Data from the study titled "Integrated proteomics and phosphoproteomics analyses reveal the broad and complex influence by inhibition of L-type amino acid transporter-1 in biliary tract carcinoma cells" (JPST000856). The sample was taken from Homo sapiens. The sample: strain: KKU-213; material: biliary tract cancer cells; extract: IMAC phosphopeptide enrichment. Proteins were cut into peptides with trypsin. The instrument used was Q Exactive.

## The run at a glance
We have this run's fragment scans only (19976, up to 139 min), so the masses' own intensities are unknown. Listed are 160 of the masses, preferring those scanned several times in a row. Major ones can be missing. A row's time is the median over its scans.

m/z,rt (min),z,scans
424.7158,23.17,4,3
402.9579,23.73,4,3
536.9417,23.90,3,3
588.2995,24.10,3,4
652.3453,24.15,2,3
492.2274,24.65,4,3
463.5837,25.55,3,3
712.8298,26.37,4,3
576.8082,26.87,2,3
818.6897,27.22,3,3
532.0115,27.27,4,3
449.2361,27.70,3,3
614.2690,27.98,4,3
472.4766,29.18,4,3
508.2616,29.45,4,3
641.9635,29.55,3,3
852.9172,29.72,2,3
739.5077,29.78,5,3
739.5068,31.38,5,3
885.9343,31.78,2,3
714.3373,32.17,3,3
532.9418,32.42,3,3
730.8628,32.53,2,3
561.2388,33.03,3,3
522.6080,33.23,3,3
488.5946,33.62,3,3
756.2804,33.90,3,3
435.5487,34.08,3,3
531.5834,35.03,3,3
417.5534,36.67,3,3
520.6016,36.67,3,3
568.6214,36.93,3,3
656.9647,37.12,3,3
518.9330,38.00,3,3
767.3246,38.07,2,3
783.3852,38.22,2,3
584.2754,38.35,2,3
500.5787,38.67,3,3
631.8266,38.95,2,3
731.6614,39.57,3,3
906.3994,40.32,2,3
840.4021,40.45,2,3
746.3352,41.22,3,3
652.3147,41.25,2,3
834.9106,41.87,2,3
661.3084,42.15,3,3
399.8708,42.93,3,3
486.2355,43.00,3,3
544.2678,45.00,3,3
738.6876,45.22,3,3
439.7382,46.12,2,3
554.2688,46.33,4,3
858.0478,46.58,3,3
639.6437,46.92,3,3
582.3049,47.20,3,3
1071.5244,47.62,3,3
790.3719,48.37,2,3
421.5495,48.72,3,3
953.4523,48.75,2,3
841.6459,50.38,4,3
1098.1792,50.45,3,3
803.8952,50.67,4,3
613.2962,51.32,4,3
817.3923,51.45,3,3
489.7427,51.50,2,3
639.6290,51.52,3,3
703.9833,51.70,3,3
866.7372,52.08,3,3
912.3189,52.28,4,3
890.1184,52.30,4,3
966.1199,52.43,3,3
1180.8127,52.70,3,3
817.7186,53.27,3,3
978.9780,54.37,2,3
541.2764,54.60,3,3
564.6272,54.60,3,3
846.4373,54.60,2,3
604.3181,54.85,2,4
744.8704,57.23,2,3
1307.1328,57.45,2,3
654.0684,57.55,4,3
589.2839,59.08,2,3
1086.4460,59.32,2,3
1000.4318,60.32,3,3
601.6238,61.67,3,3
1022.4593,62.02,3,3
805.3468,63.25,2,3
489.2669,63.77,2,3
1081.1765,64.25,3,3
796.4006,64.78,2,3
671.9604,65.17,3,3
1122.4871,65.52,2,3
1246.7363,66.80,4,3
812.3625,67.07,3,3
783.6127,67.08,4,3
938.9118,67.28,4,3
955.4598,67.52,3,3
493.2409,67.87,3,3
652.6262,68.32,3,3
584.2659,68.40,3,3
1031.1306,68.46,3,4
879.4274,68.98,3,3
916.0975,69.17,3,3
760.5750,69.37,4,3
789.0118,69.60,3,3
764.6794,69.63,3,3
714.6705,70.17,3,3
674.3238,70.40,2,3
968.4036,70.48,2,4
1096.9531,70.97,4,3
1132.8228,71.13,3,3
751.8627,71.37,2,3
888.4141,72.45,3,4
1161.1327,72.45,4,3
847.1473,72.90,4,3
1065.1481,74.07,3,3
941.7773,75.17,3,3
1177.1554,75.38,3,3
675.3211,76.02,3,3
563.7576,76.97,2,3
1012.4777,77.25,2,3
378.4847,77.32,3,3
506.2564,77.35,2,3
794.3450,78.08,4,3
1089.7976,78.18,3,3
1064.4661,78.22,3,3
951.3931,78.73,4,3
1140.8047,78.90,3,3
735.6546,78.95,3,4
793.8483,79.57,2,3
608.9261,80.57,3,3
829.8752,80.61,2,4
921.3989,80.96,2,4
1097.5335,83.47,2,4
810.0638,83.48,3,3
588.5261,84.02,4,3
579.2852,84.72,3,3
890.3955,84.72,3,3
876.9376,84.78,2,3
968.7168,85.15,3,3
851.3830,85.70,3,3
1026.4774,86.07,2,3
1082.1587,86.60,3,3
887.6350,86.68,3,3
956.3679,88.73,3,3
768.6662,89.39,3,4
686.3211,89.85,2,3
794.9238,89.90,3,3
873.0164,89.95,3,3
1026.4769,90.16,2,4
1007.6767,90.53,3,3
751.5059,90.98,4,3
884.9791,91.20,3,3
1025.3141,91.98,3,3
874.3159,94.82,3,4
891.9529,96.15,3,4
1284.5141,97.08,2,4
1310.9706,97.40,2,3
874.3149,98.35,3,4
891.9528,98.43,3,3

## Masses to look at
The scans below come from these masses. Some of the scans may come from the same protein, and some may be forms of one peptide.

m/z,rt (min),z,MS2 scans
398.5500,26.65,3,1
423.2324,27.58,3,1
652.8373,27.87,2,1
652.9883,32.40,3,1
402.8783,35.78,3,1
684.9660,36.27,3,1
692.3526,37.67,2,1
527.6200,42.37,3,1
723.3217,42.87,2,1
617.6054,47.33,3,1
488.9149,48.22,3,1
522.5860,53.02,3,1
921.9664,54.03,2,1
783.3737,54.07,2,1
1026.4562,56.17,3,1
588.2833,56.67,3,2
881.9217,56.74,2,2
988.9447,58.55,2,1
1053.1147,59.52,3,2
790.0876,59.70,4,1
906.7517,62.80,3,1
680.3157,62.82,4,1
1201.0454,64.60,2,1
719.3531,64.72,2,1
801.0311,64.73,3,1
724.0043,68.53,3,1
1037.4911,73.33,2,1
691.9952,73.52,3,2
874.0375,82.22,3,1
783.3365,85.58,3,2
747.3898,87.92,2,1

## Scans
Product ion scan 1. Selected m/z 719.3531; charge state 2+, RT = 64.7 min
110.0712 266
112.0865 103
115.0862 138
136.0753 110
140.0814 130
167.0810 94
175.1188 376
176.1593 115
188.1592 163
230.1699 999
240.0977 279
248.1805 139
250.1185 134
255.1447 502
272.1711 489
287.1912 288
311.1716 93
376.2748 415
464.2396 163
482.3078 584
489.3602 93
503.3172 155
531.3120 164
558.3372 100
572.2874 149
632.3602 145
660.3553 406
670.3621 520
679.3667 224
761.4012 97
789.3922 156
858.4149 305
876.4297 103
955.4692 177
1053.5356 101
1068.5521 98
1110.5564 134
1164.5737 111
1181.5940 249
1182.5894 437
Proposed peptide: [TMT6plex]-GPFEES[Phospho]PLPR (confident, 99%)
Annotation:
| m/z | ion |
|---|---|
| 175.1188 | y1+ |
| 272.1711 | y2+ |
| 482.3078 | y4+ |
| 287.1912 | b1+ |
| 531.3120 | b3+ |
| 660.3553 | b4+ |
| 789.3922 | b5+ |
| 255.1447 | y2-NH3+ |
| 1053.5356 | y9-H3PO4+ |
| 858.4149 | b6-H3PO4+ |
| 955.4692 | b7-H3PO4+ |
| 1068.5521 | b8-H3PO4+ |
| 503.3172 | a3+ |
| 632.3602 | a4+ |
| 761.4012 | a5+ |
| 670.3621 | precursor-H3PO4++ |
| 112.0865 | imm(R-NH3) |
| 230.1699 | cleaved tag |

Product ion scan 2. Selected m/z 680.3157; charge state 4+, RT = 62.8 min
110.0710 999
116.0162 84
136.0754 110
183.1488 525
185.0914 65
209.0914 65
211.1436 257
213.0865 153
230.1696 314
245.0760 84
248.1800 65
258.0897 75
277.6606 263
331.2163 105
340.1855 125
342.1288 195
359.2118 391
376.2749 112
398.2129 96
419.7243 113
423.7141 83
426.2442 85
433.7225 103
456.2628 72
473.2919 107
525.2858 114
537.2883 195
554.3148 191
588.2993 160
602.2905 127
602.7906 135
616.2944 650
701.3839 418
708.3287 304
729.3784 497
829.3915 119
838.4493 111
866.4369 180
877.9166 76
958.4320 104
Proposed peptide: [TMT6plex]-EPC[Carbamidomethyl]LHPLEPDEVEYEPRGS[Phospho]R (confident, 99%)
Annotation:
| m/z | ion |
|---|---|
| 359.2118 | b1+ |
| 456.2628 | b2+ |
| 616.2944 | b3+ |
| 729.3784 | b4+ |
| 866.4369 | b5+ |
| 433.7225 | b5++ |
| 554.3148 | y5-H3PO4+ |
| 277.6606 | y5-H3PO4++ |
| 423.7141 | y7-H3PO4++ |
| 602.2905 | y10-H3PO4++ |
| 708.3287 | y12-H3PO4++ |
| 829.3915 | y14-H3PO4++ |
| 877.9166 | y15-H3PO4++ |
| 331.2163 | a1+ |
| 588.2993 | a3+ |
| 701.3839 | a4+ |
| 183.1488 | int PL-CO |
| 185.0914 | int PD-CO |
| 211.1436 | int PL |
| 213.0865 | int PD |
| 245.0760 | int DE |
| 258.0897 | int PC[Carbamidomethyl] |
| 340.1855 | int PLE |
| 342.1288 | int EPD |
| 110.0710 | imm(H) |
| 136.0754 | imm(Y) |
| 230.1696 | cleaved tag |
| 602.7906 | y10-H3PO4++ iso1 |

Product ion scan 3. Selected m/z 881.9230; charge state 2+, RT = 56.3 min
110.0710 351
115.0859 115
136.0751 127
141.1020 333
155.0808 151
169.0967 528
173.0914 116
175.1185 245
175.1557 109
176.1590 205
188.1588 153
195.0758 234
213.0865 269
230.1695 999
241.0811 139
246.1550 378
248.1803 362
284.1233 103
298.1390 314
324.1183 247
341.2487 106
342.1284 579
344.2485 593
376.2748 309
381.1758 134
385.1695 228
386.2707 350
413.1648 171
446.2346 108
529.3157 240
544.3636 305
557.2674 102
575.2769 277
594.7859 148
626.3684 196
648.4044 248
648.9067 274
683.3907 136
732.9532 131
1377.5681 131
Proposed peptide: [TMT6plex]-RPY[Phospho]FTVDEAEAR (tentative, 50%); else [TMT6plex]-RPYFT[Phospho]VDEAEAR (tentative, 40%)
Annotation (top candidate):
| m/z | ion |
|---|---|
| 175.1185 | y1+ |
| 246.1550 | y2+ |
| 446.2346 | y4+ |
| 575.2769 | y5+ |
| 1377.5681 | y11+ |
| 386.2707 | b1+ |
| 594.7859 | b7++ |
| 557.2674 | y5-H2O+ |
| 136.0751 | imm(Y) |
| 230.1695 | cleaved tag |

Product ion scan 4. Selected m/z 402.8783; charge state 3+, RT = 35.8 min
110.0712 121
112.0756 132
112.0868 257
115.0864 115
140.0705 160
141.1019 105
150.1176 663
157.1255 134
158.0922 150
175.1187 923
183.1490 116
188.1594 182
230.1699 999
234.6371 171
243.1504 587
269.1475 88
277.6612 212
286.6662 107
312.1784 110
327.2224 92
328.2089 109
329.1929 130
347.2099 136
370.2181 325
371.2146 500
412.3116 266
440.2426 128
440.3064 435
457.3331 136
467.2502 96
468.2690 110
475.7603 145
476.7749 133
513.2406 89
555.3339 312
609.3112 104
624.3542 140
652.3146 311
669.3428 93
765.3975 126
Proposed peptide: [TMT6plex]-PLDS[Phospho]PGRR (confident, 99%)
Annotation:
| m/z | ion |
|---|---|
| 175.1187 | y1+ |
| 243.1504 | y4++ |
| 327.2224 | b1+ |
| 440.3064 | b2+ |
| 555.3339 | b3+ |
| 158.0922 | y1-NH3+ |
| 371.2146 | y3-NH3+ |
| 468.2690 | y4-NH3+ |
| 234.6371 | y4-NH3++ |
| 277.6612 | y5-H3PO4++ |
| 669.3428 | y6-H3PO4+ |
| 624.3542 | b4-H3PO4+ |
| 412.3116 | a2+ |
| 370.2181 | precursor-H3PO4+++ |
| 112.0868 | imm(R-NH3) |
| 230.1699 | cleaved tag |

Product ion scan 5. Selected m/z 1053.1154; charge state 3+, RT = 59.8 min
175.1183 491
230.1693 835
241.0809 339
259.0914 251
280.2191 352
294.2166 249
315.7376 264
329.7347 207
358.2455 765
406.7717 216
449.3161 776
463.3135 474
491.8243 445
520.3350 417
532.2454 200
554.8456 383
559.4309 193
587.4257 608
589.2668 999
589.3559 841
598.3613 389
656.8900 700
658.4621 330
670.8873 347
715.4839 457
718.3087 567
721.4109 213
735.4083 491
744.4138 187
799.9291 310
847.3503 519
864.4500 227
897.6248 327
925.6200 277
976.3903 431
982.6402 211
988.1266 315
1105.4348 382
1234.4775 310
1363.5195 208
Proposed peptide: [TMT6plex]-K[TMT6plex]AGPLGGS[Phospho]SY[Phospho]EEEEEEEEGGGGGER (leaning, 70%); else [TMT6plex]-K[TMT6plex]AGPLGGSS[Phospho]Y[Phospho]EEEEEEEEGGGGGER (doubtful, 20%); else [TMT6plex]-K[TMT6plex]AGPLGGS[Phospho]S[Phospho]YEEEEEEEEGGGGGER (doubtful, 10%)
Annotation (top candidate):
| m/z | ion |
|---|---|
| 175.1183 | y1+ |
| 532.2454 | y6+ |
| 589.2668 | y7+ |
| 718.3087 | y8+ |
| 847.3503 | y9+ |
| 976.3903 | y10+ |
| 1105.4348 | y11+ |
| 1234.4775 | y12+ |
| 1363.5195 | y13+ |
| 587.4257 | b1+ |
| 294.2166 | b1++ |
| 658.4621 | b2+ |
| 329.7347 | b2++ |
| 715.4839 | b3+ |
| 358.2455 | b3++ |
| 406.7717 | b4++ |
| 925.6200 | b5+ |
| 463.3135 | b5++ |
| 982.6402 | b6+ |
| 491.8243 | b6++ |
| 520.3350 | b7++ |
| 554.8456 | b8-H3PO4++ |
| 598.3613 | b9-H3PO4++ |
| 559.4309 | a1+ |
| 897.6248 | a5+ |
| 241.0809 | int EE-H2O |
| 259.0914 | int EE |
| 230.1693 | cleaved tag |

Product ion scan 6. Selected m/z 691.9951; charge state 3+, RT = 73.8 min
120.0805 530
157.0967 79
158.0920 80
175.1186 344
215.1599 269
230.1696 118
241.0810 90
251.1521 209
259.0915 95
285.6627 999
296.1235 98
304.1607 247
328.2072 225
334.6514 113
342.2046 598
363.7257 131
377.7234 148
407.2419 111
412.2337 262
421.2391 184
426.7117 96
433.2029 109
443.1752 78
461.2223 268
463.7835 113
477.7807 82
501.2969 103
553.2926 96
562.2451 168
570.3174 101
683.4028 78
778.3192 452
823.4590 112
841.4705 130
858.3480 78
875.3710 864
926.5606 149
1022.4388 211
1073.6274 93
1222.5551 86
Proposed peptide: [TMT6plex]-RDS[Phospho]LASLFPSEEEER (confident, 99%)
Annotation:
| m/z | ion |
|---|---|
| 175.1186 | y1+ |
| 304.1607 | y2+ |
| 433.2029 | y3+ |
| 562.2451 | y4+ |
| 778.3192 | y6+ |
| 875.3710 | y7+ |
| 1022.4388 | y8+ |
| 1222.5551 | y10+ |
| 501.2969 | b2+ |
| 251.1521 | b2++ |
| 334.6514 | b3++ |
| 426.7117 | b5++ |
| 158.0920 | y1-NH3+ |
| 858.3480 | y7-NH3+ |
| 570.3174 | b3-H3PO4+ |
| 285.6627 | b3-H3PO4++ |
| 683.4028 | b4-H3PO4+ |
| 342.2046 | b4-H3PO4++ |
| 377.7234 | b5-H3PO4++ |
| 841.4705 | b6-H3PO4+ |
| 421.2391 | b6-H3PO4++ |
| 461.2223 | b6-H2O++ |
| 477.7807 | b7-H3PO4++ |
| 241.0810 | int EE-H2O |
| 259.0915 | int EE |
| 443.1752 | int PSEE |
| 120.0805 | imm(F) |
| 230.1696 | cleaved tag |

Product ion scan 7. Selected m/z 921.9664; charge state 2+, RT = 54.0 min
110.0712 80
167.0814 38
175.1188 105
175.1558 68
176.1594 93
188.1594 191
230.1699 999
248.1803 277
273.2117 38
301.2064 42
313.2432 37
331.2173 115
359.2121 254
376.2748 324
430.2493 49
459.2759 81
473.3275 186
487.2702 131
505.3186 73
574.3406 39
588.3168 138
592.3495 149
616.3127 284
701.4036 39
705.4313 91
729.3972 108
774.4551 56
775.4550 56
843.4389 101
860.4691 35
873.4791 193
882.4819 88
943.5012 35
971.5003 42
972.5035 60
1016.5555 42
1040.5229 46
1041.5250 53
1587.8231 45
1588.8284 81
Proposed peptide: [TMT6plex]-EQELNQS[Phospho]ISEK[TMT6plex] (confident, 99%)
Annotation:
| m/z | ion |
|---|---|
| 376.2748 | y1+ |
| 505.3186 | y2+ |
| 592.3495 | y3+ |
| 705.4313 | y4+ |
| 359.2121 | b1+ |
| 487.2702 | b2+ |
| 616.3127 | b3+ |
| 729.3972 | b4+ |
| 843.4389 | b5+ |
| 971.5003 | b6+ |
| 574.3406 | y3-H2O+ |
| 774.4551 | y5-H3PO4+ |
| 1016.5555 | y7-H3PO4+ |
| 1040.5229 | b7-H3PO4+ |
| 331.2173 | a1+ |
| 459.2759 | a2+ |
| 588.3168 | a3+ |
| 701.4036 | a4+ |
| 943.5012 | a6+ |
| 230.1699 | cleaved tag |
| 775.4550 | y5-H3PO4+ iso1 |
| 1041.5250 | b7-H3PO4+ iso1 |

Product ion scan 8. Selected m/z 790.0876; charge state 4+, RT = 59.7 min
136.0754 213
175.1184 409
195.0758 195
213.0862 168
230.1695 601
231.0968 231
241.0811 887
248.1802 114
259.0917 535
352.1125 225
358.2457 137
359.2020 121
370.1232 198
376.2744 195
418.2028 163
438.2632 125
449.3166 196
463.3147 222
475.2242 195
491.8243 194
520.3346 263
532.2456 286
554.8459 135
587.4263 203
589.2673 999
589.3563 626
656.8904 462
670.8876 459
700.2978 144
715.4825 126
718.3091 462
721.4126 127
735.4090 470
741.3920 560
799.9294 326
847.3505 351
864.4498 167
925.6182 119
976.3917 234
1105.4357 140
Proposed peptide: [TMT6plex]-K[TMT6plex]AGPLGGS[Phospho]S[Phospho]YEEEEEEEEGGGGGER (tentative, 50%); else [TMT6plex]-K[TMT6plex]AGPLGGS[Phospho]SY[Phospho]EEEEEEEEGGGGGER (tentative, 40%); else [TMT6plex]-K[TMT6plex]AGPLGGSS[Phospho]Y[Phospho]EEEEEEEEGGGGGER (doubtful, 10%)
Annotation (top candidate):
| m/z | ion |
|---|---|
| 175.1184 | y1+ |
| 418.2028 | y4+ |
| 475.2242 | y5+ |
| 532.2456 | y6+ |
| 589.2673 | y7+ |
| 718.3091 | y8+ |
| 847.3505 | y9+ |
| 976.3917 | y10+ |
| 1105.4357 | y11+ |
| 587.4263 | b1+ |
| 715.4825 | b3+ |
| 358.2457 | b3++ |
| 925.6182 | b5+ |
| 463.3147 | b5++ |
| 491.8243 | b6++ |
| 520.3346 | b7++ |
| 700.2978 | y8-H2O+ |
| 554.8459 | b8-H3PO4++ |
| 231.0968 | int EE-CO |
| 241.0811 | int EE-H2O |
| 259.0917 | int EE |
| 136.0754 | imm(Y) |
| 230.1695 | cleaved tag |

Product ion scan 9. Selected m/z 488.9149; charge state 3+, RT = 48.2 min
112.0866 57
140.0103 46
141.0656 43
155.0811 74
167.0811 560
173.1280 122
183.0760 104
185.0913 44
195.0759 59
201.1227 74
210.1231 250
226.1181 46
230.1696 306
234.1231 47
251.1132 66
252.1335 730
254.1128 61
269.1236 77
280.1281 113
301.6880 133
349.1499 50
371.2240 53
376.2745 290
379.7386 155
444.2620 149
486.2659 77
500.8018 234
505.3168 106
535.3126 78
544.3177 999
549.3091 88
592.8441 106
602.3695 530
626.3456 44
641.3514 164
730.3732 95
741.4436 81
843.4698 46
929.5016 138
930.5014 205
Proposed peptide: [Acetyl]-AS[Phospho]PSLERPEK[TMT6plex] (confident, 99%)
Annotation:
| m/z | ion |
|---|---|
| 376.2745 | y1+ |
| 505.3168 | y2+ |
| 602.3695 | y3+ |
| 301.6880 | y3++ |
| 379.7386 | y4++ |
| 444.2620 | y5++ |
| 500.8018 | y6++ |
| 544.3177 | y7++ |
| 592.8441 | y8++ |
| 741.4436 | y4-NH3+ |
| 371.2240 | y4-NH3++ |
| 535.3126 | y7-H2O++ |
| 183.0760 | b2-H3PO4+ |
| 280.1281 | b3-H3PO4+ |
| 167.0811 | int PS-H2O |
| 173.1280 | int SL-CO |
| 185.0913 | int PS |
| 201.1227 | int SL |
| 486.2659 | int SLER |
| 112.0866 | imm(R-NH3) |
| 230.1696 | cleaved tag |

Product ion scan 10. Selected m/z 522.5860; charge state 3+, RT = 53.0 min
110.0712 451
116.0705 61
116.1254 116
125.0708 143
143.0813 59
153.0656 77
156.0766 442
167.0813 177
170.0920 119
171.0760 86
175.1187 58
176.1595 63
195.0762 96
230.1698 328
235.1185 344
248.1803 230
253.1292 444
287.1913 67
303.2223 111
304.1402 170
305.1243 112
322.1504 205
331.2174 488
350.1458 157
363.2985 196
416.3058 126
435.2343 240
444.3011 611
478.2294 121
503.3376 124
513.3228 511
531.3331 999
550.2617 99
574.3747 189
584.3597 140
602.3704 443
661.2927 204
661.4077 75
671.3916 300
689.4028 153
Proposed peptide: [TMT6plex]-TLSASTQDLS[Phospho]PH (confident, 99%)
Annotation:
| m/z | ion |
|---|---|
| 156.0766 | y1+ |
| 253.1292 | y2+ |
| 331.2174 | b1+ |
| 444.3011 | b2+ |
| 531.3331 | b3+ |
| 602.3704 | b4+ |
| 689.4028 | b5+ |
| 235.1185 | y2-H2O+ |
| 322.1504 | y3-H3PO4+ |
| 435.2343 | y4-H3PO4+ |
| 550.2617 | y5-H3PO4+ |
| 513.3228 | b3-H2O+ |
| 584.3597 | b4-H2O+ |
| 671.3916 | b5-H2O+ |
| 303.2223 | a1+ |
| 416.3058 | a2+ |
| 503.3376 | a3+ |
| 574.3747 | a4+ |
| 661.4077 | a5+ |
| 110.0712 | imm(H) |
| 230.1698 | cleaved tag |

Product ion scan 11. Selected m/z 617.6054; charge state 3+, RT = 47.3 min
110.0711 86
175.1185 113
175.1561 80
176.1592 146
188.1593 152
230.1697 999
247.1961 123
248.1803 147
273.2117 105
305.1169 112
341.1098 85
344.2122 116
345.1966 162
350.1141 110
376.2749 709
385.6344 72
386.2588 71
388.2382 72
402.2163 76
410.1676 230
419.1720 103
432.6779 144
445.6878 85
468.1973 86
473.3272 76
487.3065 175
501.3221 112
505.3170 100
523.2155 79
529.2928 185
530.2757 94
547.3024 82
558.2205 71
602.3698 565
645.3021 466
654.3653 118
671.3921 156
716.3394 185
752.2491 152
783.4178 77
Proposed peptide: no reliable match

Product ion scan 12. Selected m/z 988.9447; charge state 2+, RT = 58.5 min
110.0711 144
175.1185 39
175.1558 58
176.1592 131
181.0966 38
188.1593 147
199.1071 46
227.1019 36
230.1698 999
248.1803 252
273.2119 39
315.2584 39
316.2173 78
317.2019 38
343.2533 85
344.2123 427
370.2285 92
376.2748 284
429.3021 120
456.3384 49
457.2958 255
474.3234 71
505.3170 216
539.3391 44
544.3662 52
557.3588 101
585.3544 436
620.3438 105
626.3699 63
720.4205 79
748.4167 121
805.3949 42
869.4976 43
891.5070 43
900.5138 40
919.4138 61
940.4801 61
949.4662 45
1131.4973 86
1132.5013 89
Proposed peptide: [TMT6plex]-NLQYPDDS[Phospho]DDEK[TMT6plex] (confident, 99%)
Annotation:
| m/z | ion |
|---|---|
| 376.2748 | y1+ |
| 505.3170 | y2+ |
| 620.3438 | y3+ |
| 344.2123 | b1+ |
| 457.2958 | b2+ |
| 585.3544 | b3+ |
| 748.4167 | b4+ |
| 919.4138 | y6-H3PO4+ |
| 1131.4973 | y8-H3PO4+ |
| 316.2173 | a1+ |
| 429.3021 | a2+ |
| 557.3588 | a3+ |
| 720.4205 | a4+ |
| 230.1698 | cleaved tag |
| 1132.5013 | y8-H3PO4+ iso1 |

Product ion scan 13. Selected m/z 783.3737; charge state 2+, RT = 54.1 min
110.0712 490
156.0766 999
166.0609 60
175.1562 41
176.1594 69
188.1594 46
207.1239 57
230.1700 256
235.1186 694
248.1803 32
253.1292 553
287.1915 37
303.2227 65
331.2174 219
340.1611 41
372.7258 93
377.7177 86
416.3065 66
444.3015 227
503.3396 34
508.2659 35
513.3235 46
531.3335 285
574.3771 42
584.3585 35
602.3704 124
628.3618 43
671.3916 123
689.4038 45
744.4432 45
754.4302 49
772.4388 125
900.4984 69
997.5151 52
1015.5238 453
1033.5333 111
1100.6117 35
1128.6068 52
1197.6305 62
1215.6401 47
The same neutral mass as scan 10, in a different charge state. A modification may sit on another residue here, which would move the fragments between the two sites. Shared peaks include scan 10's b1+, b2+, b3+, b4+, b5+, y1+ and y2+.
Proposed peptide: [TMT6plex]-TLSAST[Phospho]QDLSPH (fairly confident, 90%); else [TMT6plex]-TLSAS[Phospho]TQDLSPH (doubtful, 10%)
Annotation (top candidate):
| m/z | ion |
|---|---|
| 156.0766 | y1+ |
| 253.1292 | y2+ |
| 340.1611 | y3+ |
| 331.2174 | b1+ |
| 444.3015 | b2+ |
| 531.3335 | b3+ |
| 602.3704 | b4+ |
| 689.4038 | b5+ |
| 235.1186 | y2-H2O+ |
| 513.3235 | b3-H2O+ |
| 584.3585 | b4-H2O+ |
| 671.3916 | b5-H2O+ |
| 772.4388 | b6-H3PO4+ |
| 900.4984 | b7-H3PO4+ |
| 1015.5238 | b8-H3PO4+ |
| 1128.6068 | b9-H3PO4+ |
| 1215.6401 | b10-H3PO4+ |
| 303.2227 | a1+ |
| 416.3065 | a2+ |
| 503.3396 | a3+ |
| 574.3771 | a4+ |
| 110.0712 | imm(H) |
| 230.1700 | cleaved tag |

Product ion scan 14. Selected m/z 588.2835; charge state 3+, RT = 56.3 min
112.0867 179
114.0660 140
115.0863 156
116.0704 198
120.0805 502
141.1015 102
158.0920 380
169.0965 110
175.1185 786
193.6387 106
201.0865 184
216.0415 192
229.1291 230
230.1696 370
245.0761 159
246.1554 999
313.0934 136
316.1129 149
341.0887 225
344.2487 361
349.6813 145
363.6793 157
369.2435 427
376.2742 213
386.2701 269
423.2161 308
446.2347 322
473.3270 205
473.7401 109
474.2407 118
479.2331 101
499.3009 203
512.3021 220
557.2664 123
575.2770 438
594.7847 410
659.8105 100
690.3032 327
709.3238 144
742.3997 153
Proposed peptide: [TMT6plex]-RPY[Phospho]FTVDEAEAR (fairly confident, 90%); else [TMT6plex]-RPYFT[Phospho]VDEAEAR (doubtful, 10%)
Annotation (top candidate):
| m/z | ion |
|---|---|
| 175.1185 | y1+ |
| 246.1554 | y2+ |
| 446.2347 | y4+ |
| 575.2770 | y5+ |
| 690.3032 | y6+ |
| 386.2701 | b1+ |
| 193.6387 | b1++ |
| 363.6793 | b3++ |
| 594.7847 | b7++ |
| 158.0920 | y1-NH3+ |
| 229.1291 | y2-NH3+ |
| 557.2664 | y5-H2O+ |
| 709.3238 | b3-NH3+ |
| 201.0865 | int EA |
| 245.0761 | int DE |
| 313.0934 | int PY[Phospho]-CO |
| 316.1129 | int DEA |
| 341.0887 | int PY[Phospho] |
| 112.0867 | imm(R-NH3) |
| 120.0805 | imm(F) |
| 216.0415 | imm(Y(ph)) |
| 230.1696 | cleaved tag |

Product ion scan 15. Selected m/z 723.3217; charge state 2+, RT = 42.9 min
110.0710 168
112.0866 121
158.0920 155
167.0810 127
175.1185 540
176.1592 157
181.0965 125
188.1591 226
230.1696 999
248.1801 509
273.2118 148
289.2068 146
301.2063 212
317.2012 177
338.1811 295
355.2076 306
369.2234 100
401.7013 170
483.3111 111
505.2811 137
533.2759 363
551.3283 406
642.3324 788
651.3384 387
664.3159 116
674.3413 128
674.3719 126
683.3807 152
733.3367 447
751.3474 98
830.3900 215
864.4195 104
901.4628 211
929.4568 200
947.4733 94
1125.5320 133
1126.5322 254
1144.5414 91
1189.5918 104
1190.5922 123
Proposed peptide: [TMT6plex]-SSEMS[Phospho]PVPM[Oxidation]R (confident, 99%)
Annotation:
| m/z | ion |
|---|---|
| 175.1185 | y1+ |
| 317.2012 | b1+ |
| 533.2759 | b3+ |
| 664.3159 | b4+ |
| 158.0920 | y1-NH3+ |
| 355.2076 | y3-CH4SO+ |
| 551.3283 | y5-CH4SO+ |
| 733.3367 | b5-H3PO4+ |
| 830.3900 | b6-H3PO4+ |
| 929.4568 | b7-H3PO4+ |
| 289.2068 | a1+ |
| 505.2811 | a3+ |
| 674.3413 | precursor-H3PO4++ |
| 112.0866 | imm(R-NH3) |
| 230.1696 | cleaved tag |

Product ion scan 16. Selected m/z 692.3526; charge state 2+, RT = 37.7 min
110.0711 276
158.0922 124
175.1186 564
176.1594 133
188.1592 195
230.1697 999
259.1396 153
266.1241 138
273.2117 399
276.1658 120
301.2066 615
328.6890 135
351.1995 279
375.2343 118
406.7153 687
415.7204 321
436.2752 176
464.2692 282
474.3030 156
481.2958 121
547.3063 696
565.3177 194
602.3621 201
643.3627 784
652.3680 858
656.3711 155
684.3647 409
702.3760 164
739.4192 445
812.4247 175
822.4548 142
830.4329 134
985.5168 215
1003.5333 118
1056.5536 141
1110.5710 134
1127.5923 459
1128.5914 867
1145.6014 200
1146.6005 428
Proposed peptide: [TMT6plex]-AYT[Phospho]HQVVTR (confident, 99%)
Annotation:
| m/z | ion |
|---|---|
| 175.1186 | y1+ |
| 276.1658 | y2+ |
| 375.2343 | y3+ |
| 474.3030 | y4+ |
| 602.3621 | y5+ |
| 739.4192 | y6+ |
| 301.2066 | b1+ |
| 464.2692 | b2+ |
| 158.0922 | y1-NH3+ |
| 259.1396 | y2-NH3+ |
| 822.4548 | y7-H3PO4+ |
| 985.5168 | y8-H3PO4+ |
| 547.3063 | b3-H3PO4+ |
| 684.3647 | b4-H3PO4+ |
| 812.4247 | b5-H3PO4+ |
| 406.7153 | b5-H3PO4++ |
| 273.2117 | a1+ |
| 436.2752 | a2+ |
| 643.3627 | precursor-H3PO4++ |
| 266.1241 | int HQ |
| 110.0711 | imm(H) |
| 230.1697 | cleaved tag |

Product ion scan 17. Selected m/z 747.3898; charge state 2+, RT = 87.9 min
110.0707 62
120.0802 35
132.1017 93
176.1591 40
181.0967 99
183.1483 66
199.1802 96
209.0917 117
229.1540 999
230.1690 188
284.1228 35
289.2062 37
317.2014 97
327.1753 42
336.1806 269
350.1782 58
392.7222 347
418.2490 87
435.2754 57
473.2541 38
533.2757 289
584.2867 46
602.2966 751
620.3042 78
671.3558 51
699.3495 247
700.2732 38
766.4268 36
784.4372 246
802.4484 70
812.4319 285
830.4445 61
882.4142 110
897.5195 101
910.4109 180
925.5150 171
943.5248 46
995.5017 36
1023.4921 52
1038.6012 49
Proposed peptide: [TMT6plex]-STDS[Phospho]PIIIEPL (confident, 99%)
Annotation:
| m/z | ion |
|---|---|
| 132.1017 | y1+ |
| 229.1540 | y2+ |
| 317.2014 | b1+ |
| 418.2490 | b2+ |
| 533.2757 | b3+ |
| 700.2732 | b4+ |
| 910.4109 | b6+ |
| 1023.4921 | b7+ |
| 602.2966 | b4-H3PO4+ |
| 699.3495 | b5-H3PO4+ |
| 812.4319 | b6-H3PO4+ |
| 925.5150 | b7-H3PO4+ |
| 1038.6012 | b8-H3PO4+ |
| 289.2062 | a1+ |
| 882.4142 | a6+ |
| 995.5017 | a7+ |
| 230.1690 | cleaved tag |

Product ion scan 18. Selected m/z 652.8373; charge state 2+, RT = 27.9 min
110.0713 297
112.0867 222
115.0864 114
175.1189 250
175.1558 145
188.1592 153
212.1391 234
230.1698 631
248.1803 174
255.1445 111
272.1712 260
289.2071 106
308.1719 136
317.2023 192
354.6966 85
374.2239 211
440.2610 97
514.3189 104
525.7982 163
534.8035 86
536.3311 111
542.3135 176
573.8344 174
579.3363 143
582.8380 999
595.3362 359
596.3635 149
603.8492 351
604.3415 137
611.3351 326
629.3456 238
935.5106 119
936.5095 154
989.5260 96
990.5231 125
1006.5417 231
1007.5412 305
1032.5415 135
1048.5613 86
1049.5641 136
Proposed peptide: [TMT6plex]-SGPAS[Phospho]PARPR (confident, 99%)
Annotation:
| m/z | ion |
|---|---|
| 175.1189 | y1+ |
| 272.1712 | y2+ |
| 596.3635 | y5+ |
| 317.2023 | b1+ |
| 374.2239 | b2+ |
| 542.3135 | b4+ |
| 255.1445 | y2-NH3+ |
| 579.3363 | y5-NH3+ |
| 611.3351 | b5-H3PO4+ |
| 289.2071 | a1+ |
| 514.3189 | a4+ |
| 603.8492 | precursor-H3PO4++ |
| 112.0867 | imm(R-NH3) |
| 230.1698 | cleaved tag |

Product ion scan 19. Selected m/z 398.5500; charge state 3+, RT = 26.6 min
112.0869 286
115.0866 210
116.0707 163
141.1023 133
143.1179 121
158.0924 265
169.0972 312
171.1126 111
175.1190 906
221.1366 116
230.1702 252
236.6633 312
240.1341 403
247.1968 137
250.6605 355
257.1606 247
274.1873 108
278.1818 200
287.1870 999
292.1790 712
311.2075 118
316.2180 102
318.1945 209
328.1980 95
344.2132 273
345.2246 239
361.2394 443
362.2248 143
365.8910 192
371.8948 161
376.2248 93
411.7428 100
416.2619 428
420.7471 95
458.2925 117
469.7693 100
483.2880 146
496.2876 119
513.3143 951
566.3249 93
Proposed peptide: [TMT6plex]-NRT[Phospho]PAAVR (confident, 99%)
Annotation:
| m/z | ion |
|---|---|
| 175.1190 | y1+ |
| 274.1873 | y2+ |
| 345.2246 | y3+ |
| 416.2619 | y4+ |
| 513.3143 | y5+ |
| 257.1606 | y5++ |
| 344.2132 | b1+ |
| 250.6605 | b2++ |
| 158.0924 | y1-NH3+ |
| 328.1980 | y3-NH3+ |
| 496.2876 | y5-NH3+ |
| 483.2880 | b2-NH3+ |
| 292.1790 | b3-H3PO4++ |
| 376.2248 | b5-H3PO4++ |
| 411.7428 | b6-H3PO4++ |
| 316.2180 | a1+ |
| 365.8910 | precursor-H3PO4+++ |
| 141.1023 | int PA-CO |
| 143.1179 | int AV-CO |
| 169.0972 | int PA |
| 171.1126 | int AV |
| 240.1341 | int PAA |
| 112.0869 | imm(R-NH3) |
| 230.1702 | cleaved tag |

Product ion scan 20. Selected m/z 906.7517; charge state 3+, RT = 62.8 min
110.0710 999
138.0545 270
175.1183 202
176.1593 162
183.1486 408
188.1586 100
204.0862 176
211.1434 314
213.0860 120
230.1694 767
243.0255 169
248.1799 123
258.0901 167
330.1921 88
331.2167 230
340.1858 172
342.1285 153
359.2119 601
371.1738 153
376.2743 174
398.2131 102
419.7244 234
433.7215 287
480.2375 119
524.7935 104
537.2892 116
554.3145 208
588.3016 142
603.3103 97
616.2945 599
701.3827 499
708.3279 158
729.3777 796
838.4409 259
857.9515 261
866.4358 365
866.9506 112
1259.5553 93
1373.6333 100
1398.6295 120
Same neutral mass as scan 2, in a different charge state and at about the same time. Shared peaks include that scan's b1+, b3+, b4+, b5+ and b5++.
Proposed peptide: [TMT6plex]-EPC[Carbamidomethyl]LHPLEPDEVEYEPRGS[Phospho]R (fairly confident, 90%)
Annotation:
| m/z | ion |
|---|---|
| 175.1183 | y1+ |
| 359.2119 | b1+ |
| 616.2945 | b3+ |
| 729.3777 | b4+ |
| 866.4358 | b5+ |
| 433.7215 | b5++ |
| 603.3103 | b8++ |
| 554.3145 | y5-H3PO4+ |
| 708.3279 | y12-H3PO4++ |
| 331.2167 | a1+ |
| 588.3016 | a3+ |
| 701.3827 | a4+ |
| 838.4409 | a5+ |
| 183.1486 | int PL-CO |
| 211.1434 | int PL |
| 213.0860 | int PD |
| 258.0901 | int PC[Carbamidomethyl] |
| 340.1858 | int PLE |
| 342.1285 | int EPD |
| 371.1738 | int PC[Carbamidomethyl]L |
| 110.0710 | imm(H) |
| 230.1694 | cleaved tag |

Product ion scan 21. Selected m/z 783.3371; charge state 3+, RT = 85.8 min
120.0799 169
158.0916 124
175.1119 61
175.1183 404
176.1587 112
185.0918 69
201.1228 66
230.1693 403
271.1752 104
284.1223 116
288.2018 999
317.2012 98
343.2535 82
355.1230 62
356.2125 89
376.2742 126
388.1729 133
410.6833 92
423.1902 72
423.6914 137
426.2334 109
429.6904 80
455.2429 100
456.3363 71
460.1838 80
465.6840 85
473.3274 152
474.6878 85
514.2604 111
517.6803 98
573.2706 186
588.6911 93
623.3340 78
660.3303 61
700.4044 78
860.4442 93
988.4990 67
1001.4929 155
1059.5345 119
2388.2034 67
Proposed peptide: no confident match

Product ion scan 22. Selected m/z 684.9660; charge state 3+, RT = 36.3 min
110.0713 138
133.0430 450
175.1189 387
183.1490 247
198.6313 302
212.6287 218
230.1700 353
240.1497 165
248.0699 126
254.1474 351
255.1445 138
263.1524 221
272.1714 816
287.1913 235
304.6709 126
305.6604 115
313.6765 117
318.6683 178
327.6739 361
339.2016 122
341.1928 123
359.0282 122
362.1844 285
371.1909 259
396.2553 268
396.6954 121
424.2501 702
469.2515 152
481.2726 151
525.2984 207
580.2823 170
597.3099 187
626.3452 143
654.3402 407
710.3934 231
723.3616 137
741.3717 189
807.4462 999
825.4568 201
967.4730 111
Proposed peptide: [TMT6plex]-GHTESC[Carbamidomethyl]SC[Carbamidomethyl]PLQQS[Phospho]PR (confident, 99%)
Annotation:
| m/z | ion |
|---|---|
| 175.1189 | y1+ |
| 272.1714 | y2+ |
| 287.1913 | b1+ |
| 424.2501 | b2+ |
| 212.6287 | b2++ |
| 525.2984 | b3+ |
| 263.1524 | b3++ |
| 654.3402 | b4+ |
| 327.6739 | b4++ |
| 741.3717 | b5+ |
| 371.1909 | b5++ |
| 255.1445 | y2-NH3+ |
| 341.1928 | y3-H3PO4+ |
| 469.2515 | y4-H3PO4+ |
| 597.3099 | y5-H3PO4+ |
| 710.3934 | y6-H3PO4+ |
| 807.4462 | y7-H3PO4+ |
| 967.4730 | y8-H3PO4+ |
| 254.1474 | b3-H2O++ |
| 318.6683 | b4-H2O++ |
| 723.3616 | b5-H2O+ |
| 362.1844 | b5-H2O++ |
| 396.2553 | a2+ |
| 626.3452 | a4+ |
| 248.0699 | int SC[Carbamidomethyl] |
| 339.2016 | int PLQ |
| 110.0713 | imm(H) |
| 133.0430 | imm(C(cam)) |
| 230.1700 | cleaved tag |

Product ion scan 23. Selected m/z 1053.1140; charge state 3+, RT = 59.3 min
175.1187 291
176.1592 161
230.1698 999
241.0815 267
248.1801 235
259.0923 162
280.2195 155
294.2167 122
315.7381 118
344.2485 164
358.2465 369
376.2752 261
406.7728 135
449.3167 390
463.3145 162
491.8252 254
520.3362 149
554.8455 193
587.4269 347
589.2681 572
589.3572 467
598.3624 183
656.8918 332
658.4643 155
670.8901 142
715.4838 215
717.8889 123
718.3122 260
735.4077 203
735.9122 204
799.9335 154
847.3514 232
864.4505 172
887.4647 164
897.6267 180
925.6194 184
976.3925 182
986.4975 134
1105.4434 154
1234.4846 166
Proposed peptide: [TMT6plex]-K[TMT6plex]AGPLGGS[Phospho]SY[Phospho]EEEEEEEEGGGGGER (tentative, 60%); else [TMT6plex]-K[TMT6plex]AGPLGGSS[Phospho]Y[Phospho]EEEEEEEEGGGGGER (doubtful, 25%); else [TMT6plex]-K[TMT6plex]AGPLGGS[Phospho]S[Phospho]YEEEEEEEEGGGGGER (doubtful, 10%)
Annotation (top candidate):
| m/z | ion |
|---|---|
| 175.1187 | y1+ |
| 589.2681 | y7+ |
| 718.3122 | y8+ |
| 847.3514 | y9+ |
| 976.3925 | y10+ |
| 1105.4434 | y11+ |
| 1234.4846 | y12+ |
| 587.4269 | b1+ |
| 294.2167 | b1++ |
| 658.4643 | b2+ |
| 715.4838 | b3+ |
| 358.2465 | b3++ |
| 406.7728 | b4++ |
| 925.6194 | b5+ |
| 463.3145 | b5++ |
| 491.8252 | b6++ |
| 520.3362 | b7++ |
| 554.8455 | b8-H3PO4++ |
| 598.3624 | b9-H3PO4++ |
| 897.6267 | a5+ |
| 241.0815 | int EE-H2O |
| 259.0923 | int EE |
| 230.1698 | cleaved tag |

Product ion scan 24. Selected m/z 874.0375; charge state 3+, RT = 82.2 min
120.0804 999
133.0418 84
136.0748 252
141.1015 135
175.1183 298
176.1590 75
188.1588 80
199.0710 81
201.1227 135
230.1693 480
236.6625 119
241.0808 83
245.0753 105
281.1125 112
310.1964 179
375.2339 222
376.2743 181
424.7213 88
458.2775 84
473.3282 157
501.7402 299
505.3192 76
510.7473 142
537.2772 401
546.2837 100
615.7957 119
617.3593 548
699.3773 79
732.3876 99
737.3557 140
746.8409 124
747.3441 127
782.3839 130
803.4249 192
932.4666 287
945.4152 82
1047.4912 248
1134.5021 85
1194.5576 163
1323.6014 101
Proposed peptide: [TMT6plex]-RNFS[Phospho]C[Carbamidomethyl]GS[Phospho]VEFDEADLESLR (confident, 99%)
Annotation:
| m/z | ion |
|---|---|
| 175.1183 | y1+ |
| 375.2339 | y3+ |
| 617.3593 | y5+ |
| 732.3876 | y6+ |
| 803.4249 | y7+ |
| 932.4666 | y8+ |
| 1047.4912 | y9+ |
| 1194.5576 | y10+ |
| 1323.6014 | y11+ |
| 201.1227 | int SL |
| 245.0753 | int DE |
| 120.0804 | imm(F) |
| 133.0418 | imm(C(cam)) |
| 230.1693 | cleaved tag |

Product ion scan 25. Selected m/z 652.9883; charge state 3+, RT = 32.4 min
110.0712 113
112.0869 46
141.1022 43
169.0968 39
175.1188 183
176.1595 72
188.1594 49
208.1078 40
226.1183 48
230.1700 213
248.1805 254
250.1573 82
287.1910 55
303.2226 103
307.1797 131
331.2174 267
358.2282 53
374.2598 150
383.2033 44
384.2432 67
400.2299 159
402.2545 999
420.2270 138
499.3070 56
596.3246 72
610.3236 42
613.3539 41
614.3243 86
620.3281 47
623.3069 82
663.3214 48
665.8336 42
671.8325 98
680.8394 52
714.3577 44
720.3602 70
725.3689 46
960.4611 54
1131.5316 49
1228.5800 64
Proposed peptide: unidentified

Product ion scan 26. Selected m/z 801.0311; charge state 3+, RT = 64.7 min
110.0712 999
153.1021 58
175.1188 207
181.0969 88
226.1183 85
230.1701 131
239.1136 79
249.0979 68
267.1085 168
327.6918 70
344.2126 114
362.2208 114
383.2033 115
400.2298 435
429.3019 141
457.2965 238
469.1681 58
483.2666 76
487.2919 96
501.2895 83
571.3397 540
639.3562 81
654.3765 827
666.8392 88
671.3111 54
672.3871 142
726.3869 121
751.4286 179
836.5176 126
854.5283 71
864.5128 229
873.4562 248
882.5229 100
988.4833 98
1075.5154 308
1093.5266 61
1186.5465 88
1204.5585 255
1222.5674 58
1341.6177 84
Proposed peptide: [TMT6plex]-GGLNT[Phospho]PLHESDFSGVT[Phospho]PQR (confident, 99%)
Annotation:
| m/z | ion |
|---|---|
| 175.1188 | y1+ |
| 400.2298 | y3+ |
| 344.2126 | b2+ |
| 457.2965 | b3+ |
| 571.3397 | b4+ |
| 383.2033 | y3-NH3+ |
| 483.2666 | y4-H3PO4+ |
| 639.3562 | y6-H3PO4+ |
| 726.3869 | y7-H3PO4+ |
| 873.4562 | y8-H3PO4+ |
| 988.4833 | y9-H3PO4+ |
| 1075.5154 | y10-H3PO4+ |
| 1204.5585 | y11-H3PO4+ |
| 1341.6177 | y12-H3PO4+ |
| 671.3111 | y12-H3PO4++ |
| 654.3765 | b5-H3PO4+ |
| 751.4286 | b6-H3PO4+ |
| 864.5128 | b7-H3PO4+ |
| 501.2895 | b8-H3PO4++ |
| 666.8392 | b11-H3PO4++ |
| 429.3019 | a3+ |
| 226.1183 | int PQ |
| 239.1136 | int HE-CO |
| 249.0979 | int HE-H2O |
| 267.1085 | int HE |
| 469.1681 | int HESD |
| 110.0712 | imm(H) |
| 230.1701 | cleaved tag |

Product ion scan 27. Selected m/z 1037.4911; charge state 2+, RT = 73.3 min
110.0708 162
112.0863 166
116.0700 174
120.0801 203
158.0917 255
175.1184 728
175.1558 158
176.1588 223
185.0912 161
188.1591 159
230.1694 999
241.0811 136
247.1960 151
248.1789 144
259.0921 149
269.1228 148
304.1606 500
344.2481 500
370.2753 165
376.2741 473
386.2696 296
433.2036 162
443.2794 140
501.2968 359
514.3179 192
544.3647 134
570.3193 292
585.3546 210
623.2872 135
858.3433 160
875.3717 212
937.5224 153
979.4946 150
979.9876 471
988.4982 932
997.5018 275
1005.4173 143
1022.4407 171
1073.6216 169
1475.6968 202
The same neutral mass as scan 6, at another charge and at about the same time. Recurring here: scan 6's b2+, y1+, y2+, y3+, y7+ and y8+.
Proposed peptide: [TMT6plex]-RDS[Phospho]LASLFPSEEEER (leaning, 65%); else [TMT6plex]-RDSLAS[Phospho]LFPSEEEER (doubtful, 35%)
Annotation (top candidate):
| m/z | ion |
|---|---|
| 175.1184 | y1+ |
| 304.1606 | y2+ |
| 433.2036 | y3+ |
| 875.3717 | y7+ |
| 1022.4407 | y8+ |
| 386.2696 | b1+ |
| 501.2968 | b2+ |
| 158.0917 | y1-NH3+ |
| 858.3433 | y7-NH3+ |
| 1005.4173 | y8-NH3+ |
| 1475.6968 | y13-H3PO4+ |
| 570.3193 | b3-H3PO4+ |
| 988.4982 | precursor-H3PO4++ |
| 185.0912 | int PS |
| 241.0811 | int EE-H2O |
| 259.0921 | int EE |
| 112.0863 | imm(R-NH3) |
| 120.0801 | imm(F) |
| 230.1694 | cleaved tag |

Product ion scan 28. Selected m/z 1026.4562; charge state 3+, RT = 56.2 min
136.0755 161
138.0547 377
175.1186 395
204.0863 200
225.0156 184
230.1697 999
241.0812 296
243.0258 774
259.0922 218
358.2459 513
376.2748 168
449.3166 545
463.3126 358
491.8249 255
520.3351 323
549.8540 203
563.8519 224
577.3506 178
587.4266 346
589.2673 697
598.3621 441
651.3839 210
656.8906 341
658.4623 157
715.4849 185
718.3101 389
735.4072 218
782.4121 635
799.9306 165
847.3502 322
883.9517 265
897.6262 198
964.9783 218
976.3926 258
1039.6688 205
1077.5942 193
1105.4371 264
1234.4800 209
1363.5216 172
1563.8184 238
Proposed peptide: [TMT6plex]-K[TMT6plex]AGPLGGSS[Phospho]YEEEEEEEEGGGGGER (fairly confident, 90%); else [TMT6plex]-K[TMT6plex]AGPLGGSSY[Phospho]EEEEEEEEGGGGGER (doubtful, 5%)
Annotation (top candidate):
| m/z | ion |
|---|---|
| 175.1186 | y1+ |
| 589.2673 | y7+ |
| 718.3101 | y8+ |
| 847.3502 | y9+ |
| 976.3926 | y10+ |
| 1105.4371 | y11+ |
| 1234.4800 | y12+ |
| 1363.5216 | y13+ |
| 587.4266 | b1+ |
| 658.4623 | b2+ |
| 715.4849 | b3+ |
| 358.2459 | b3++ |
| 463.3126 | b5++ |
| 491.8249 | b6++ |
| 1039.6688 | b7+ |
| 520.3351 | b7++ |
| 563.8519 | b8++ |
| 598.3621 | b9-H3PO4++ |
| 241.0812 | int EE-H2O |
| 259.0922 | int EE |
| 136.0755 | imm(Y) |
| 230.1697 | cleaved tag |

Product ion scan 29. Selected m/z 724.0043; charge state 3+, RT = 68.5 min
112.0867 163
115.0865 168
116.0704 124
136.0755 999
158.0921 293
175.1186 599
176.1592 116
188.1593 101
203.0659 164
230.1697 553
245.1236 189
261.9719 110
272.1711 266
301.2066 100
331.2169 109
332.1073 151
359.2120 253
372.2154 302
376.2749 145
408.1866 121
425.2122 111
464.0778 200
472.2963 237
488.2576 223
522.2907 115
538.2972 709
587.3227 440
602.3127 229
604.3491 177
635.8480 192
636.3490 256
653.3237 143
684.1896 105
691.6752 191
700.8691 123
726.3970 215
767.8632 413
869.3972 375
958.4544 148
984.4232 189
Proposed peptide: [TMT6plex]-ELDRYS[Phospho]LDSEDLYSR (confident, 99%)
Annotation:
| m/z | ion |
|---|---|
| 175.1186 | y1+ |
| 425.2122 | y3+ |
| 538.2972 | y4+ |
| 653.3237 | y5+ |
| 869.3972 | y7+ |
| 984.4232 | y8+ |
| 359.2120 | b1+ |
| 472.2963 | b2+ |
| 587.3227 | b3+ |
| 372.2154 | b4++ |
| 158.0921 | y1-NH3+ |
| 245.1236 | y2-NH3+ |
| 408.1866 | y3-NH3+ |
| 726.3970 | b4-NH3+ |
| 488.2576 | b6-H3PO4++ |
| 602.3127 | b8-H3PO4++ |
| 767.8632 | b11-H3PO4++ |
| 331.2169 | a1+ |
| 203.0659 | int DS |
| 332.1073 | int DSE |
| 112.0867 | imm(R-NH3) |
| 136.0755 | imm(Y) |
| 230.1697 | cleaved tag |

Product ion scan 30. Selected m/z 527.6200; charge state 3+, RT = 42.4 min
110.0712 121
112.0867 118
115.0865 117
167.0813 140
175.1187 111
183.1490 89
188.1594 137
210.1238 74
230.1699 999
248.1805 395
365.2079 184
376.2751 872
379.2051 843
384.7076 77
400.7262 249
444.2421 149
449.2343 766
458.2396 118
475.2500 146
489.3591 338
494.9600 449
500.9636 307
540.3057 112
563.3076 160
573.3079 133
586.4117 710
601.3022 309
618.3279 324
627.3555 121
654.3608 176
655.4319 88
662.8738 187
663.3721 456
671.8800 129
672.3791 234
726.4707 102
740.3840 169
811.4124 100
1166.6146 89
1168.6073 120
Proposed peptide: not identified

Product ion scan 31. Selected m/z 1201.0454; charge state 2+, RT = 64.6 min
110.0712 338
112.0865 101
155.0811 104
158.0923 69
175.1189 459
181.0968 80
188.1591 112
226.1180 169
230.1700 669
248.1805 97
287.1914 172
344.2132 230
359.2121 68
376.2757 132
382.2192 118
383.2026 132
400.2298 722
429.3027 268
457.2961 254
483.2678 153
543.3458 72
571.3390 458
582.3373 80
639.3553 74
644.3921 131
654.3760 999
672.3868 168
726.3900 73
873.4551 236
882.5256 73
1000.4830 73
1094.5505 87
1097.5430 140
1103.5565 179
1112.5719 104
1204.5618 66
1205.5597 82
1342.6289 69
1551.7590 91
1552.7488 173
Same neutral mass as scan 26, in a different charge state and at about the same time. A modification may sit on another residue here, which would move the fragments between the two sites. Recurring here: scan 26's b2+, b3+, b4+, y1+ and y3+.
Proposed peptide: [TMT6plex]-GGLNTPLHES[Phospho]DFSGVT[Phospho]PQR (leaning, 70%); else [TMT6plex]-GGLNT[Phospho]PLHESDFSGVT[Phospho]PQR (doubtful, 30%)
Annotation (top candidate):
| m/z | ion |
|---|---|
| 175.1189 | y1+ |
| 400.2298 | y3+ |
| 287.1914 | b1+ |
| 344.2132 | b2+ |
| 457.2961 | b3+ |
| 571.3390 | b4+ |
| 672.3868 | b5+ |
| 882.5256 | b7+ |
| 158.0923 | y1-NH3+ |
| 382.2192 | y3-H2O+ |
| 383.2026 | y3-NH3+ |
| 483.2678 | y4-H3PO4+ |
| 582.3373 | y5-H3PO4+ |
| 639.3553 | y6-H3PO4+ |
| 726.3900 | y7-H3PO4+ |
| 873.4551 | y8-H3PO4+ |
| 654.3760 | b5-H2O+ |
| 429.3027 | a3+ |
| 543.3458 | a4+ |
| 644.3921 | a5+ |
| 226.1180 | int PQ |
| 110.0712 | imm(H) |
| 112.0865 | imm(R-NH3) |
| 230.1700 | cleaved tag |

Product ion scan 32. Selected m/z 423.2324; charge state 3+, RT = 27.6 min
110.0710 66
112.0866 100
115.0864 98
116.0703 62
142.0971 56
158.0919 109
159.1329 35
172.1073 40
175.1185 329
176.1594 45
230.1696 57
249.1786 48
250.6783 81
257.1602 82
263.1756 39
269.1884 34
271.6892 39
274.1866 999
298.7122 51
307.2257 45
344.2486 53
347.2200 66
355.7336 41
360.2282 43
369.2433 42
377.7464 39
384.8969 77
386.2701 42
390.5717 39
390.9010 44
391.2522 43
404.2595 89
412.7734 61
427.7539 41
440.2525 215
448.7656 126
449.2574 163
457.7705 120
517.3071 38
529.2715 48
Proposed peptide: [TMT6plex]-RRVS[Phospho]ADVR (confident, 99%)
Annotation:
| m/z | ion |
|---|---|
| 175.1185 | y1+ |
| 274.1866 | y2+ |
| 386.2701 | b1+ |
| 271.6892 | b2++ |
| 158.0919 | y1-NH3+ |
| 257.1602 | y2-NH3+ |
| 529.2715 | y5-H3PO4+ |
| 263.1756 | b2-NH3++ |
| 355.7336 | b4-H3PO4++ |
| 391.2522 | b5-H3PO4++ |
| 448.7656 | b6-H3PO4++ |
| 390.5717 | precursor-H3PO4+++ |
| 112.0866 | imm(R-NH3) |
| 230.1696 | cleaved tag |

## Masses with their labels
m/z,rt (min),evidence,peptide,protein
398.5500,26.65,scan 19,[TMT6plex]-NRT[Phospho]PAAVR,ANP32B
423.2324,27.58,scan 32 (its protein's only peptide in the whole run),[TMT6plex]-RRVS[Phospho]ADVR,CASP8AP2 (rests on one peptide)
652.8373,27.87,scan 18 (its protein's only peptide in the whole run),[TMT6plex]-SGPAS[Phospho]PARPR,ATAD2 (rests on one peptide)
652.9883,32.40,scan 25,unlabelled,-
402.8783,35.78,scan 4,[TMT6plex]-PLDS[Phospho]PGRR,TRIP11
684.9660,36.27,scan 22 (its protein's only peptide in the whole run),[TMT6plex]-GHTESC[Carbamidomethyl]SC[Carbamidomethyl]PLQQS[Phospho]PR,PDE5A (rests on one peptide)
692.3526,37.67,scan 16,[TMT6plex]-AYT[Phospho]HQVVTR,CDK7
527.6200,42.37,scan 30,unlabelled,-
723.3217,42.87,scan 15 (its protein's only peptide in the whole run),[TMT6plex]-SSEMS[Phospho]PVPM[Oxidation]R,RAPGEF6 (rests on one peptide)
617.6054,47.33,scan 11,unlabelled,-
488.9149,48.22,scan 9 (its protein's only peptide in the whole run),[Acetyl]-AS[Phospho]PSLERPEK[TMT6plex],KRR1 (rests on one peptide)
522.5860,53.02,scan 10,[TMT6plex]-TLSASTQDLS[Phospho]PH,KLC3
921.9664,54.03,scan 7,[TMT6plex]-EQELNQS[Phospho]ISEK[TMT6plex],TRIP11
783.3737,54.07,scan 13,[TMT6plex]-TLSAST[Phospho]QDLSPH (site uncertain),KLC3
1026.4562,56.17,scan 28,[TMT6plex]-K[TMT6plex]AGPLGGSS[Phospho]YEEEEEEEEGGGGGER (site uncertain),NECTIN1
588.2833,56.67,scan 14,[TMT6plex]-RPY[Phospho]FTVDEAEAR (site uncertain),NECTIN1
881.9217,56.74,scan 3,[TMT6plex]-RPY[Phospho]FTVDEAEAR (site uncertain),NECTIN1
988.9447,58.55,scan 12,[TMT6plex]-NLQYPDDS[Phospho]DDEK[TMT6plex],NECTIN1
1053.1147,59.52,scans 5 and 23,[TMT6plex]-K[TMT6plex]AGPLGGS[Phospho]SY[Phospho]EEEEEEEEGGGGGER (site uncertain),NECTIN1
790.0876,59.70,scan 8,[TMT6plex]-K[TMT6plex]AGPLGGS[Phospho]S[Phospho]YEEEEEEEEGGGGGER (site uncertain),NECTIN1
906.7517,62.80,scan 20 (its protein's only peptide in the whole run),[TMT6plex]-EPC[Carbamidomethyl]LHPLEPDEVEYEPRGS[Phospho]R,LNPEP (rests on one peptide)
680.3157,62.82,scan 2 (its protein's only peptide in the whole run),[TMT6plex]-EPC[Carbamidomethyl]LHPLEPDEVEYEPRGS[Phospho]R,LNPEP (rests on one peptide)
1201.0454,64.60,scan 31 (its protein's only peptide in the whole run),[TMT6plex]-GGLNTPLHES[Phospho]DFSGVT[Phospho]PQR (site uncertain),CDC5L (rests on one peptide)
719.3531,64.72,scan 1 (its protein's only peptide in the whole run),[TMT6plex]-GPFEES[Phospho]PLPR,ENTREP3 (rests on one peptide)
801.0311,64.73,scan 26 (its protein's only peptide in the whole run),[TMT6plex]-GGLNT[Phospho]PLHESDFSGVT[Phospho]PQR,CDC5L (rests on one peptide)
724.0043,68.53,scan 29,[TMT6plex]-ELDRYS[Phospho]LDSEDLYSR,SHANK2
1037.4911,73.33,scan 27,[TMT6plex]-RDS[Phospho]LASLFPSEEEER (site uncertain),KLC3
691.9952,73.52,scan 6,[TMT6plex]-RDS[Phospho]LASLFPSEEEER,KLC3
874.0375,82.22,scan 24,[TMT6plex]-RNFS[Phospho]C[Carbamidomethyl]GS[Phospho]VEFDEADLESLR,PHLDB2
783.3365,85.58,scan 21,unlabelled,-
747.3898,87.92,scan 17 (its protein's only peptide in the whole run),[TMT6plex]-STDS[Phospho]PIIIEPL,ZNF280B (rests on one peptide)

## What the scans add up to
- Scans 3, 5, 8, 12, 14, 23 and 28: 3 peptides of Nectin-1 (NECTIN1, Q15223). These scans cover residues 415-451 and 466-477 of its 517 residues.
- Scans 4 and 7: 2 peptides of Thyroid receptor-interacting protein 11 (TRIP11, Q15643). These scans cover residues 480-490 and 1888-1895 of its 1979 residues.
- Scans 6, 10, 13 and 27: 2 peptides of Kinesin light chain 3 (KLC3, Q6P597). These scans cover residues 171-185 and 493-504 of its 504 residues.